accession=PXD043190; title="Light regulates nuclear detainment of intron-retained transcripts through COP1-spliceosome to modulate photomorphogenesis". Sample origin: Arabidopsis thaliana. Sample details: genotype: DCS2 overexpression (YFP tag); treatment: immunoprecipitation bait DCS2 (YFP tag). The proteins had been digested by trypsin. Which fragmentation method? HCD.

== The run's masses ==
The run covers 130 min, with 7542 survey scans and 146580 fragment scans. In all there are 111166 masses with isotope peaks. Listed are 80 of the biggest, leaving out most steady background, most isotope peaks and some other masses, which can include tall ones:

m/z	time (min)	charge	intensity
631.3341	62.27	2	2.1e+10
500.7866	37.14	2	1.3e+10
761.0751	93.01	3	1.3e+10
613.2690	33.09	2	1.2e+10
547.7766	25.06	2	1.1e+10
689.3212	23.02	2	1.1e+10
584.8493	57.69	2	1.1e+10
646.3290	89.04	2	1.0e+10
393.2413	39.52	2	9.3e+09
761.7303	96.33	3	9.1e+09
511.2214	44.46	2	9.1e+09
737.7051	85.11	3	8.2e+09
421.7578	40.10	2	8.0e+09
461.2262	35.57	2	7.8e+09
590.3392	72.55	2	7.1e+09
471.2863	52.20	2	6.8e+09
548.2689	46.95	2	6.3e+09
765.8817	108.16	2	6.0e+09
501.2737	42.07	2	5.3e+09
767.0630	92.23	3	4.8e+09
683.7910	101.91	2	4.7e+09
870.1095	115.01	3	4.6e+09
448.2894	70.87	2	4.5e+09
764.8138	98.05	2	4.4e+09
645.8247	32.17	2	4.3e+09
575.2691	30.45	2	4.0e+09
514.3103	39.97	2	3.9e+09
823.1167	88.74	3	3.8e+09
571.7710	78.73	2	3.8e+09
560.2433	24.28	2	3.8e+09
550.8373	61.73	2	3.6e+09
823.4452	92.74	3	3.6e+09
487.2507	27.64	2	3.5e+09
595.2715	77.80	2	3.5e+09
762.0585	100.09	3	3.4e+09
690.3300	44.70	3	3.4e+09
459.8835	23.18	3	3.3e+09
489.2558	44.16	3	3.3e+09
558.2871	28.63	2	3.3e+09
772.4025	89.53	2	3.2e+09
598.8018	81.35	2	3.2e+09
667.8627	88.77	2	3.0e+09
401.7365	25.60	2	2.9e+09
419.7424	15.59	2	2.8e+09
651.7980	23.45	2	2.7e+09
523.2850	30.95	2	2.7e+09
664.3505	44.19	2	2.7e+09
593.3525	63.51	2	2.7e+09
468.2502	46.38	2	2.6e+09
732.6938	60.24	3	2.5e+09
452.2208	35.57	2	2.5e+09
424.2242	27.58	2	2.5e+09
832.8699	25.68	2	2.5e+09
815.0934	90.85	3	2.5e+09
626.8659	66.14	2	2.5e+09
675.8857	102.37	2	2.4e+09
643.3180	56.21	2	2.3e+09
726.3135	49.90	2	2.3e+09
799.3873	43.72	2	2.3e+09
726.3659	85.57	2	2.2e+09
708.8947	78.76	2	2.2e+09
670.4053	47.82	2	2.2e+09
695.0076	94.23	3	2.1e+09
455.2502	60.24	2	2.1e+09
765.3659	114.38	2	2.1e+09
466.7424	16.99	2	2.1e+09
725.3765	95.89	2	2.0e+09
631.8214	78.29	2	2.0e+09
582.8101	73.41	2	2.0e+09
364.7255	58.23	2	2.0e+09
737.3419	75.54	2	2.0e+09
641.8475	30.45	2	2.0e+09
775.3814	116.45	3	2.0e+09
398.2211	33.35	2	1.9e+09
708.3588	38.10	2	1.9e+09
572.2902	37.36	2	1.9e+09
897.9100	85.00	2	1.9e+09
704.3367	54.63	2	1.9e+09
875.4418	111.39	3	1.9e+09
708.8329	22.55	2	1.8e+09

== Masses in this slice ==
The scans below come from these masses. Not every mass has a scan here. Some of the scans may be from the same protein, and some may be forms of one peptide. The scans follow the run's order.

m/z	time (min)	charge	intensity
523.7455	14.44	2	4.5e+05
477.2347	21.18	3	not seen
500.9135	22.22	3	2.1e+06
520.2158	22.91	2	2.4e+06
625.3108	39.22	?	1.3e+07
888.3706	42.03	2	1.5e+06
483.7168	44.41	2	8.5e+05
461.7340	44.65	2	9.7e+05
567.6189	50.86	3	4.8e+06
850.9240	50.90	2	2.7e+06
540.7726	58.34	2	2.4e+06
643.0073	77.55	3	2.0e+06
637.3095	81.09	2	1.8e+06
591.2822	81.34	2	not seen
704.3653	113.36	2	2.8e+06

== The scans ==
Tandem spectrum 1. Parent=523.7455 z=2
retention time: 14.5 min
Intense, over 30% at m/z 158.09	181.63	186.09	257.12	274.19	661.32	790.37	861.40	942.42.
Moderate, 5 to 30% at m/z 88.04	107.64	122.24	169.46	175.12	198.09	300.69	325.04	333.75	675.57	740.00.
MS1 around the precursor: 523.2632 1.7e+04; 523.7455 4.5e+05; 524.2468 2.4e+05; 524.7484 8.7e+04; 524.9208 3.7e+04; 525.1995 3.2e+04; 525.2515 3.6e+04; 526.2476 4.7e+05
Marked peaks: 175.12 = y1+ +R; 274.19 = y2+ +V; 661.32 = y6+; 790.37 = y7+ +E; 861.40 = y8+ +A; 186.09 = b2+ +NA; 257.12 = b3+ +A; 158.09 = a2+; 88.04 = imm D
Ranked matches:
* NAAEGNTDVR	99%
Source protein: Importin subunit beta-1 (KPNB1, Q9FJD4)

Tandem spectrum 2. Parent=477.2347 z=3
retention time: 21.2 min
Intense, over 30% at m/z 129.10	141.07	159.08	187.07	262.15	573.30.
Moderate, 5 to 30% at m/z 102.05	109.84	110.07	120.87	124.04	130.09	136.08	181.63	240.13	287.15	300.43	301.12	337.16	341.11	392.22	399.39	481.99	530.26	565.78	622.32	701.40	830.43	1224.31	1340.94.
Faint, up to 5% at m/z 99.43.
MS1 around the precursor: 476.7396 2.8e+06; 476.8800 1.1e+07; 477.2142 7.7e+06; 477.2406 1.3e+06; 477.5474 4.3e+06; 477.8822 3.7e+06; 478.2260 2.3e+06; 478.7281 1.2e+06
Marked peaks: 262.15 = y2+ +SR; 573.30 = y5+ +PVD; 287.15 = y5++; 830.43 = y7+ +EK; 530.26 = y9++ +ND; 565.78 = y10++ +A; 622.32 = y11++ +L; 187.07 = b2+ +GE; 159.08 = a2+; 301.12 = internal AND; 102.05 = imm E
Ranked matches:
* GELANDEKPVDSR	99%
Source protein: Importin subunit beta-1 (KPNB1, Q9FJD4)

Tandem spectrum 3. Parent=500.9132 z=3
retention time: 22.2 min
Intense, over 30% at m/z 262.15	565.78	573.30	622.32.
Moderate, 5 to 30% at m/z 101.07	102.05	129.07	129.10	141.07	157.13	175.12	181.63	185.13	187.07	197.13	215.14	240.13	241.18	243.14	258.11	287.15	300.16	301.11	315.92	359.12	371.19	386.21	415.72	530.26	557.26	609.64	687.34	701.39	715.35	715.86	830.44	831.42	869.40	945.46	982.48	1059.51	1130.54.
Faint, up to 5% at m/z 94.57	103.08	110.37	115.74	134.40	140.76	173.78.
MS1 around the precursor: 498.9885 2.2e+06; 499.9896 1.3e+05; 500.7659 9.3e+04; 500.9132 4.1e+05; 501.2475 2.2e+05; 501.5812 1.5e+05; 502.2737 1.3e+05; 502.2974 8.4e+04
Compared with scan 2, this peptide measures about 71.04 Da heavier. The peaks in common include that scan's y2+, y5+, y5++, y7+, y9++, y10++ and y11++. Shifted by that mass: that scan's b2+ to 258.11 (b3+ here).
Marked peaks: 175.12 = y1+ +R; 262.15 = y2+ +S; 573.30 = y5+ +PVD; 287.15 = y5++; 701.39 = y6+ +K; 830.44 = y7+ +E; 415.72 = y7++; 945.46 = y8+ +D; 1059.51 = y9+ +N; 530.26 = y9++; 1130.54 = y10+ +A; 565.78 = y10++; 622.32 = y11++ +L; 715.35 = y13++ +GE; 129.07 = b2+ +AG; 258.11 = b3+ +E; 371.19 = b4+ +L; 557.26 = y10-NH3++; 101.07 = a2+; 157.13 = internal LA-CO; 185.13 = internal LA; 187.07 = internal GE; 197.13 = internal PV; 215.14 = internal EL-CO; 243.14 = internal EL; 300.16 = internal GEL; 301.11 = internal AND; 359.12 = internal NDE; 102.05 = imm E
Ranked matches:
* AGELANDEKPVDSR	99%
Source protein: Importin subunit beta-1 (KPNB1, Q9FJD4)

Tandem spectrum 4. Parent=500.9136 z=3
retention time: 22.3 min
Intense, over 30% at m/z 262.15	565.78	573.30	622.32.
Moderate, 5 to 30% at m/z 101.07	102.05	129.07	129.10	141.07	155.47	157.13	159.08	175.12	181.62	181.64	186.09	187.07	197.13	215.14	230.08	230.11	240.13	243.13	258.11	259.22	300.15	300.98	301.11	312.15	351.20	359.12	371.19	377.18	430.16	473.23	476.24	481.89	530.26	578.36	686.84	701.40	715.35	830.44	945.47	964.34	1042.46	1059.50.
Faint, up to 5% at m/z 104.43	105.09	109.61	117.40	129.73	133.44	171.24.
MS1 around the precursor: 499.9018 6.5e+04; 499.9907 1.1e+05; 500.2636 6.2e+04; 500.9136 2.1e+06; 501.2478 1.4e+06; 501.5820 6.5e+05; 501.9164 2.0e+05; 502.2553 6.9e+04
The same precursor as scan 3 and at about the same time. Shared peaks include that scan's y6+, y7+, y8+, y9+, y9++, y10++, y11++ and y13++.
Marked peaks: 175.12 = y1+ +R; 262.15 = y2+ +S; 377.18 = y3+ +D; 476.24 = y4+ +V; 573.30 = y5+ +P; 701.40 = y6+ +K; 351.20 = y6++; 830.44 = y7+ +E; 945.47 = y8+ +D; 473.23 = y8++; 1059.50 = y9+ +N; 530.26 = y9++; 565.78 = y10++ +A; 622.32 = y11++ +L; 686.84 = y12++ +E; 715.35 = y13++ +G; 129.07 = b2+ +AG; 258.11 = b3+ +E; 371.19 = b4+ +L; 101.07 = a2+; 230.11 = a3+; 159.08 = internal GE-CO; 186.09 = internal AN; 187.07 = internal GE; 197.13 = internal PV; 215.14 = internal EL-CO; 230.08 = internal ND; 243.13 = internal EL; 300.15 = internal GEL; 301.11 = internal AND; 359.12 = internal NDE; 430.16 = internal ANDE; 102.05 = imm E
Ranked matches:
* AGELANDEKPVDSR	99%
Source protein: Importin subunit beta-1 (KPNB1, Q9FJD4)

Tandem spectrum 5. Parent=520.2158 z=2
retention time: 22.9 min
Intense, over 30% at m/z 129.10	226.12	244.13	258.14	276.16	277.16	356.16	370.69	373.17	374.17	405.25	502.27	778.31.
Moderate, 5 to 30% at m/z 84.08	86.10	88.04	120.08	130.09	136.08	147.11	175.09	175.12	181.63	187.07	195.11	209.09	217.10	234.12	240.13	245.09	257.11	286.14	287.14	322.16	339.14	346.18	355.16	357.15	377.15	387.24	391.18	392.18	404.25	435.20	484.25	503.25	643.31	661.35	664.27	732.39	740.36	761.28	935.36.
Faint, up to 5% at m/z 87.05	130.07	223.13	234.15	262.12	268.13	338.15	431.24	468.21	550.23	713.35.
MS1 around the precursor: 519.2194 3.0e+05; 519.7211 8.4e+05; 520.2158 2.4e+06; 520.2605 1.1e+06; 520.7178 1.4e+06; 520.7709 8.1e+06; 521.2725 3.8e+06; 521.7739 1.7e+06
Marked peaks: 175.12 = y1+ +R; 435.20 = y3+ +ME; 550.23 = y4+ +D; 664.27 = y5+ +N; 778.31 = y6+ +N; 262.12 = b2+ +NF; 761.28 = y6-NH3+; 245.09 = b2-NH3+; 87.05 = a1+; 234.12 = a2+; 88.04 = imm D; 120.08 = imm F
Ranked matches:
* NFNNDMER	85%
Source protein: Importin subunit beta-1 (KPNB1, Q9FJD4)

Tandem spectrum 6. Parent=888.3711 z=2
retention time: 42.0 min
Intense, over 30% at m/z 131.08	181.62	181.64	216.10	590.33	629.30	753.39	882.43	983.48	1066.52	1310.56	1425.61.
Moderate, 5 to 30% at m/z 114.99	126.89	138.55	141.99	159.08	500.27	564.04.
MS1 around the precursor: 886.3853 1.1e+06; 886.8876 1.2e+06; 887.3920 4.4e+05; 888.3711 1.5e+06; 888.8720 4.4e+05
Marked peaks: 590.33 = y5+; 753.39 = y6+ +Y; 882.43 = y7+ +E; 983.48 = y8+ +T; 159.08 = b2+ +SA; 216.10 = b3+ +G; 1425.61 = y12-CH4SO+; 131.08 = a2+
Ranked matches:
* SAGADDEM(ox)TEYTNSLR	90%
Source protein: Importin subunit beta-1 (KPNB1, Q9FJD4)

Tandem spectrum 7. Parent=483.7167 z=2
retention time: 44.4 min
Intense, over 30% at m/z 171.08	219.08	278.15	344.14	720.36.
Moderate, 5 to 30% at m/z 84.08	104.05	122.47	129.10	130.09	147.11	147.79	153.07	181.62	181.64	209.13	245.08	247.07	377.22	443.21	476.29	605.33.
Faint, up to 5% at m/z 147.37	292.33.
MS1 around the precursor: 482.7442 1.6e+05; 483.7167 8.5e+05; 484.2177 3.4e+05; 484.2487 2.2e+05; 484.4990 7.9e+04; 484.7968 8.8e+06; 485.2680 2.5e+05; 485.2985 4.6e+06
Marked peaks: 147.11 = y1+ +K; 278.15 = y2+ +M; 377.22 = y3+ +V; 476.29 = y4+ +V; 605.33 = y5+ +E; 720.36 = y6+ +D; 247.07 = b2+ +DM; 129.10 = y1-H2O+; 130.09 = y1-NH3+; 219.08 = a2+; 245.08 = internal DE; 344.14 = internal DEV; 443.21 = internal DEVV; 84.08 = imm K-NH3; 104.05 = imm M
Ranked matches:
* DMDEVVMK	99%
Source protein: Importin subunit beta-1 (KPNB1, Q9FJD4)

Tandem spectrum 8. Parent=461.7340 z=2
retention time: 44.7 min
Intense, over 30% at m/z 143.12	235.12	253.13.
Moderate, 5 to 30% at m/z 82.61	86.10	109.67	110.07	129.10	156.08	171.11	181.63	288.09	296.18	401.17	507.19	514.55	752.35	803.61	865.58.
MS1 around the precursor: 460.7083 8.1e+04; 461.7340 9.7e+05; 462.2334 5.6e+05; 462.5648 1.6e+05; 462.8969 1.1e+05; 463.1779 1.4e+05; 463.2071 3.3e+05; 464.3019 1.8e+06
Marked peaks: 156.08 = y1+ +H; 253.13 = y2+ +P; 752.35 = y7+; 171.11 = b2+ +AV; 235.12 = y2-H2O+; 143.12 = a2+; 401.17 = internal GDDI; 86.10 = imm L/I; 110.07 = imm H
Ranked matches:
* AVGDDIVPH	65%
Source protein: Importin subunit beta-1 (KPNB1, Q9FJD4), if the peptide is right

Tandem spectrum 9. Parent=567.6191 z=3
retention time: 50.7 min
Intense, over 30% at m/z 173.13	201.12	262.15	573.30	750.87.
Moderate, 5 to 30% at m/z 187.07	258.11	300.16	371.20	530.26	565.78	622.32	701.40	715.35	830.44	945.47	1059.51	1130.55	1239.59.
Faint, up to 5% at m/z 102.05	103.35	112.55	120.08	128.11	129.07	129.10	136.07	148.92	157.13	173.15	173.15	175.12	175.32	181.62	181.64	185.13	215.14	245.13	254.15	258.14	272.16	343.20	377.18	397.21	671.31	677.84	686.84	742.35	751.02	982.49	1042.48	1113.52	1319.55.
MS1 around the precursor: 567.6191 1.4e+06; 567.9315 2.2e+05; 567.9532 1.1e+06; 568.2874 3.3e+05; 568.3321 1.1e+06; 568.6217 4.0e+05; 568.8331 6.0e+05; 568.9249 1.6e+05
Compared with scan 4, the neutral mass is about 200.12 Da heavier. Recurring here: that scan's y7+, y8+, y9+, y9++, y10++, y11++, y12++ and y13++.
Marked peaks: 175.12 = y1+ +R; 262.15 = y2+ +S; 377.18 = y3+ +D; 573.30 = y5+ +PV; 701.40 = y6+ +K; 830.44 = y7+ +E; 945.47 = y8+ +D; 1059.51 = y9+ +N; 530.26 = y9++; 1130.55 = y10+ +A; 565.78 = y10++; 622.32 = y11++ +L; 686.84 = y12++ +E; 715.35 = y13++ +G; 750.87 = y14++ +A; 201.12 = b2+ +SL; 272.16 = b3+ +A; 245.13 = y2-NH3+; 1042.48 = y9-NH3+; 1113.52 = y10-NH3+; 677.84 = y12-H2O++; 742.35 = y14-NH3++; 254.15 = b3-H2O+; 173.13 = a2+; 129.07 = internal AG; 157.13 = internal LA-CO; 185.13 = internal LA; 187.07 = internal GE; 258.11 = internal AGE; 300.16 = internal GEL; 371.20 = internal LAGE; 102.05 = imm E
Ranked matches:
* SLAGELANDEKPVDSR	99%
Source protein: Importin subunit beta-1 (KPNB1, Q9FJD4)

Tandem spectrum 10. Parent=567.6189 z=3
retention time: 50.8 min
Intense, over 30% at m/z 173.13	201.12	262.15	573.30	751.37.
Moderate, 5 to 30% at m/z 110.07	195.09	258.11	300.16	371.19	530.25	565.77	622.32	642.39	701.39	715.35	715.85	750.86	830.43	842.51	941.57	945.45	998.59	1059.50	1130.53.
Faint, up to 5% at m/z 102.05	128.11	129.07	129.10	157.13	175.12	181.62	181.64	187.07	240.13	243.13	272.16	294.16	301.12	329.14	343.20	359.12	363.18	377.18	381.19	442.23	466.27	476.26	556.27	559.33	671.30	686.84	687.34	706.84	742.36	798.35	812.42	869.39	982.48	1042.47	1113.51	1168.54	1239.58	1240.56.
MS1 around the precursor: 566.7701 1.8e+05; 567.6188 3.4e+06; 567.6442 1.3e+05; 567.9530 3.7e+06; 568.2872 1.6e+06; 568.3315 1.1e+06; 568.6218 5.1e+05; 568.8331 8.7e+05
The same precursor as scan 9 and at about the same time. Recurring here: scan 9's y9+, y9++, y10+, y10++, y11++, y12++, y13++ and y14++.
Marked peaks: 175.12 = y1+ +R; 262.15 = y2+ +S; 377.18 = y3+ +D; 573.30 = y5+ +PV; 701.39 = y6+ +K; 830.43 = y7+ +E; 945.45 = y8+ +D; 1059.50 = y9+ +N; 530.25 = y9++; 1130.53 = y10+ +A; 565.77 = y10++; 622.32 = y11++ +L; 686.84 = y12++ +E; 715.35 = y13++ +G; 750.86 = y14++ +A; 201.12 = b2+ +SL; 272.16 = b3+ +A; 556.27 = y5-NH3+; 812.42 = y7-H2O+; 1042.47 = y9-NH3+; 1113.51 = y10-NH3+; 742.36 = y14-NH3++; 173.13 = a2+; 129.07 = internal AG; 187.07 = internal GE; 243.13 = internal EL; 258.11 = internal AGE; 300.16 = internal GEL; 301.12 = internal AND; 359.12 = internal NDE; 371.19 = internal LAGE; 102.05 = imm E; 715.85 = y13++ isotope; 751.37 = y14++ isotope
Ranked matches:
* SLAGELANDEKPVDSR	99%
Source protein: Importin subunit beta-1 (KPNB1, Q9FJD4)

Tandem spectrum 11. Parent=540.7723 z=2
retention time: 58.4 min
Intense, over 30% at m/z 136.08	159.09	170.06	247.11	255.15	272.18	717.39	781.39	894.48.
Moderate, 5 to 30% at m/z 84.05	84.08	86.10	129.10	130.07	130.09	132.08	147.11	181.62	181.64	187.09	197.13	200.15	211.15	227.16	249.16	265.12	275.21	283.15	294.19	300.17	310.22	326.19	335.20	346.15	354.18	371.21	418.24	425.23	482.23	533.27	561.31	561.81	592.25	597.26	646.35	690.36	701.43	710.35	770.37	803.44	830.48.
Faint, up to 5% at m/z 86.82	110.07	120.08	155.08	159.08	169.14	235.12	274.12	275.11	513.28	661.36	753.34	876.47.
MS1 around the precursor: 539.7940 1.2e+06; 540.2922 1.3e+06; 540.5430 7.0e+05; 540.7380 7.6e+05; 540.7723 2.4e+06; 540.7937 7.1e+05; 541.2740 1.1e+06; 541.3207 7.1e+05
Marked peaks: 147.11 = y1+ +K; 335.20 = y3+ +ST; 482.23 = y4+ +M(ox); 597.26 = y5+ +D; 710.35 = y6+ +L; 781.39 = y7+ +A; 894.48 = y8+ +L; 300.17 = b2+ +WL; 371.21 = b3+ +A; 129.10 = y1-H2O+; 130.09 = y1-NH3+; 418.24 = y4-CH4SO+; 533.27 = y5-CH4SO+; 646.35 = y6-CH4SO+; 717.39 = y7-CH4SO+; 830.48 = y8-CH4SO+; 876.47 = y8-H2O+; 272.18 = a2+; 84.08 = imm K-NH3; 86.10 = imm L/I; 159.09 = imm W
Ranked matches:
* WLALDM(ox)STK	99%
Source protein: Importin subunit beta-1 (KPNB1, Q9FJD4)

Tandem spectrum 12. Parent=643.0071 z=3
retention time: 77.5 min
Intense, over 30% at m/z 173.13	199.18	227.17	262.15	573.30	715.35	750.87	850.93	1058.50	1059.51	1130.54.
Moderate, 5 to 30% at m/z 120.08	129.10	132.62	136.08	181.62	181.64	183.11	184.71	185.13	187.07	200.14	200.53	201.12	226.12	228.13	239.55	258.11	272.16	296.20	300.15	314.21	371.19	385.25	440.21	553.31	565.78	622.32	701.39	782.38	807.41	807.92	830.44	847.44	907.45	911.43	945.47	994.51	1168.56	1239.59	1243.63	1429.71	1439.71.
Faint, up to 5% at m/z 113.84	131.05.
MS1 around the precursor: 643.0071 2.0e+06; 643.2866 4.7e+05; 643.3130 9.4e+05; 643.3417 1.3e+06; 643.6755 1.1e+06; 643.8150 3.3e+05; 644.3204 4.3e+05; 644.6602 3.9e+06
Relative to scan 9, this peptide measures about 226.16 Da heavier. Shared peaks include that scan's y7+, y8+, y9+, y10+, y10++, y11++, y13++ and y14++.
Marked peaks: 262.15 = y2+ +SR; 573.30 = y5+ +PVD; 701.39 = y6+ +K; 830.44 = y7+ +E; 945.47 = y8+ +D; 1059.51 = y9+ +N; 1130.54 = y10+ +A; 565.78 = y10++; 1243.63 = y11+ +L; 622.32 = y11++; 1429.71 = y13+ +GE; 715.35 = y13++; 750.87 = y14++ +A; 807.41 = y15++ +L; 850.93 = y16++ +S; 907.45 = y17++ +L; 227.17 = b2+ +LL; 314.21 = b3+ +S; 296.20 = b3-H2O+; 199.18 = a2+; 173.13 = internal LS-CO; 183.11 = internal LS-H2O; 185.13 = internal LA; 187.07 = internal GE; 201.12 = internal LS; 258.11 = internal AGE; 272.16 = internal SLA; 300.15 = internal GEL; 371.19 = internal LAGE
Ranked matches:
* LLSLAGELANDEKPVDSR	99%
Source protein: Importin subunit beta-1 (KPNB1, Q9FJD4)

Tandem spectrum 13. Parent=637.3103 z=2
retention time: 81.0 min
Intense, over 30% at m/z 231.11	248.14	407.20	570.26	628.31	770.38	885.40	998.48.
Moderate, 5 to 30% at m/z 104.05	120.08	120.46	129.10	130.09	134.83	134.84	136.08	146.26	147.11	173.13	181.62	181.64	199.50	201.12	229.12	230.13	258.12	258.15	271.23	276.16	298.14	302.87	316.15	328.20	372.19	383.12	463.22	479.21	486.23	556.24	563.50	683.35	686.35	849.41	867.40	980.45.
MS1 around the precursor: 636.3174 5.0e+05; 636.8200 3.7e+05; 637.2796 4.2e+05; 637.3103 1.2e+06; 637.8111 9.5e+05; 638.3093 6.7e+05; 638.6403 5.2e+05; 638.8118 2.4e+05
Marked peaks: 147.11 = y1+ +K; 276.16 = y2+ +E; 407.20 = y3+ +M; 570.26 = y4+ +Y; 683.35 = y5+ +I; 770.38 = y6+ +S; 885.40 = y7+ +D; 129.10 = y1-H2O+; 130.09 = y1-NH3+; 258.15 = y2-H2O+; 867.40 = y7-H2O+; 258.12 = b2-H2O+; 372.19 = b3-NH3+; 486.23 = b4-H2O+; 686.35 = b6-H2O+; 849.41 = b7-H2O+; 980.45 = b8-H2O+; 248.14 = a2+; 628.31 = parent-H2O++; 173.13 = internal SI-CO; 201.12 = internal SI; 229.12 = internal LD; 298.14 = internal LDS-H2O; 316.15 = internal LDS; 463.22 = internal FLDS; 479.21 = internal DSIY; 104.05 = imm M; 120.08 = imm F; 136.08 = imm Y
Ranked matches:
* QFLDSIYMEK	99%
Source protein: Importin subunit beta-1 (KPNB1, Q9FJD4)

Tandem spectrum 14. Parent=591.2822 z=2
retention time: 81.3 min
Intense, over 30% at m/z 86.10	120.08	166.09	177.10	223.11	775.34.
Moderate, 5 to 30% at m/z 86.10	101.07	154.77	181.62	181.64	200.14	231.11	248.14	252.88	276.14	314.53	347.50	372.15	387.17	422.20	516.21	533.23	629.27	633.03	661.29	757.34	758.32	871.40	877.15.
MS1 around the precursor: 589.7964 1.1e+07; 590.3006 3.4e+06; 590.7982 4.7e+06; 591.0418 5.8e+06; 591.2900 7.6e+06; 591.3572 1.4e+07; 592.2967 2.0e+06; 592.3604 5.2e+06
Marked peaks: 166.09 = y1+ +F; 223.11 = y2+ +G; 276.14 = b2+ +QF; 533.23 = b4+ +QE; 661.29 = b5+ +Q; 775.34 = b6+ +N; 387.17 = b3-NH3+; 516.21 = b4-NH3+; 757.34 = b6-H2O+; 758.32 = b6-NH3+; 871.40 = b7-NH3+; 101.07 = a1+; 248.14 = a2+; 86.10 = imm L/I; 120.08 = imm F
Ranked matches:
* QFQEQNLAGF	99%
Source protein: Importin subunit beta-1 (KPNB1, Q9FJD4)

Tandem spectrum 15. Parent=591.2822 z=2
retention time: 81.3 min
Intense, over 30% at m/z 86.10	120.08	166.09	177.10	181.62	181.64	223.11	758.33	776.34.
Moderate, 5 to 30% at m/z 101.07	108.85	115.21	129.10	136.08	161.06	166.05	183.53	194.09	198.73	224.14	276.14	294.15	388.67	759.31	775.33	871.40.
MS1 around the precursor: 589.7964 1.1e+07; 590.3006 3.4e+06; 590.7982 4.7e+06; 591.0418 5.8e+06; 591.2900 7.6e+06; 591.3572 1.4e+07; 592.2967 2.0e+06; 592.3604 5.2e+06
The same precursor as scan 14 and at about the same time. Recurring here: that scan's b2+, b6+, y1+ and y2+.
Marked peaks: 166.09 = y1+ +F; 223.11 = y2+ +G; 294.15 = y3+ +A; 276.14 = b2+ +QF; 775.33 = b6+; 871.40 = b7-NH3+; 101.07 = a1+; 86.10 = imm L/I; 120.08 = imm F
Ranked matches:
* QFQEQNLAGF	99%
Source protein: Importin subunit beta-1 (KPNB1, Q9FJD4)

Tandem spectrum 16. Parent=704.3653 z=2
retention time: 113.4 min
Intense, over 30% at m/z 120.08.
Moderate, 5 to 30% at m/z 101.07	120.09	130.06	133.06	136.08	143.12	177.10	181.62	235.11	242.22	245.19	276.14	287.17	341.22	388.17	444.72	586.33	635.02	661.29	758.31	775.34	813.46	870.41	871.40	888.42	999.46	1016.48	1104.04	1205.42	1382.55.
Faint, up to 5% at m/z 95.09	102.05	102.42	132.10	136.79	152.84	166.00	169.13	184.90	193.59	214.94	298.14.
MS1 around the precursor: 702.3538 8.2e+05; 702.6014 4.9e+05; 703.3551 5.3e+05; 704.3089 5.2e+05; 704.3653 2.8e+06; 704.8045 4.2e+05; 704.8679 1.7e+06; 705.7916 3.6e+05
Against scan 14, the neutral mass is about 226.17 Da heavier. The peaks in common include scan 14's b2+, b5+ and b6+.
Marked peaks: 132.10 = y1+ +L; 245.19 = y2+ +L; 276.14 = b2+ +QF; 661.29 = b5+ +QEQ; 775.34 = b6+ +N; 888.42 = b7+ +L; 1016.48 = b9+ +AG; 758.31 = b6-NH3+; 870.41 = b7-H2O+; 871.40 = b7-NH3+; 999.46 = b9-NH3+; 101.07 = a1+; 102.05 = imm E; 120.08 = imm F
Ranked matches:
* QFQEQNLAGFLL	99%
Source protein: Importin subunit beta-1 (KPNB1, Q9FJD4)

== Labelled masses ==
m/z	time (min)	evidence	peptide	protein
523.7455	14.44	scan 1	NAAEGNTDVR	KPNB1
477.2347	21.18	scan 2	GELANDEKPVDSR	KPNB1
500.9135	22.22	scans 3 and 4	AGELANDEKPVDSR	KPNB1
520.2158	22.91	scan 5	NFNNDMER	KPNB1
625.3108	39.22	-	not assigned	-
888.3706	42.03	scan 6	SAGADDEM(ox)TEYTNSLR	KPNB1
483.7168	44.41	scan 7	DMDEVVMK	KPNB1
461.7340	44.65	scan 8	AVGDDIVPH (uncertain)	KPNB1, if the peptide is right
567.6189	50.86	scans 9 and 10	SLAGELANDEKPVDSR	KPNB1
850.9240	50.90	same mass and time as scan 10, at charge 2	SLAGELANDEKPVDSR	KPNB1
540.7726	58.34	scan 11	WLALDM(ox)STK	KPNB1
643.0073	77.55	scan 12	LLSLAGELANDEKPVDSR	KPNB1
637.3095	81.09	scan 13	QFLDSIYMEK	KPNB1
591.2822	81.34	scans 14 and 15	QFQEQNLAGF	KPNB1
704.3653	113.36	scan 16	QFQEQNLAGFLL	KPNB1

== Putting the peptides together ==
- Scans 1, 2, 3, 4, 5, 6, 7, 9, 10, 11, 12, 13, 14, 15 and 16: 12 peptides of Importin subunit beta-1 (KPNB1, Q9FJD4). These scans cover residues 29-56, 82-90, 184-193, 210-217, 747-762 and 794-811 of its 870 residues. Scan 8 may belong here too.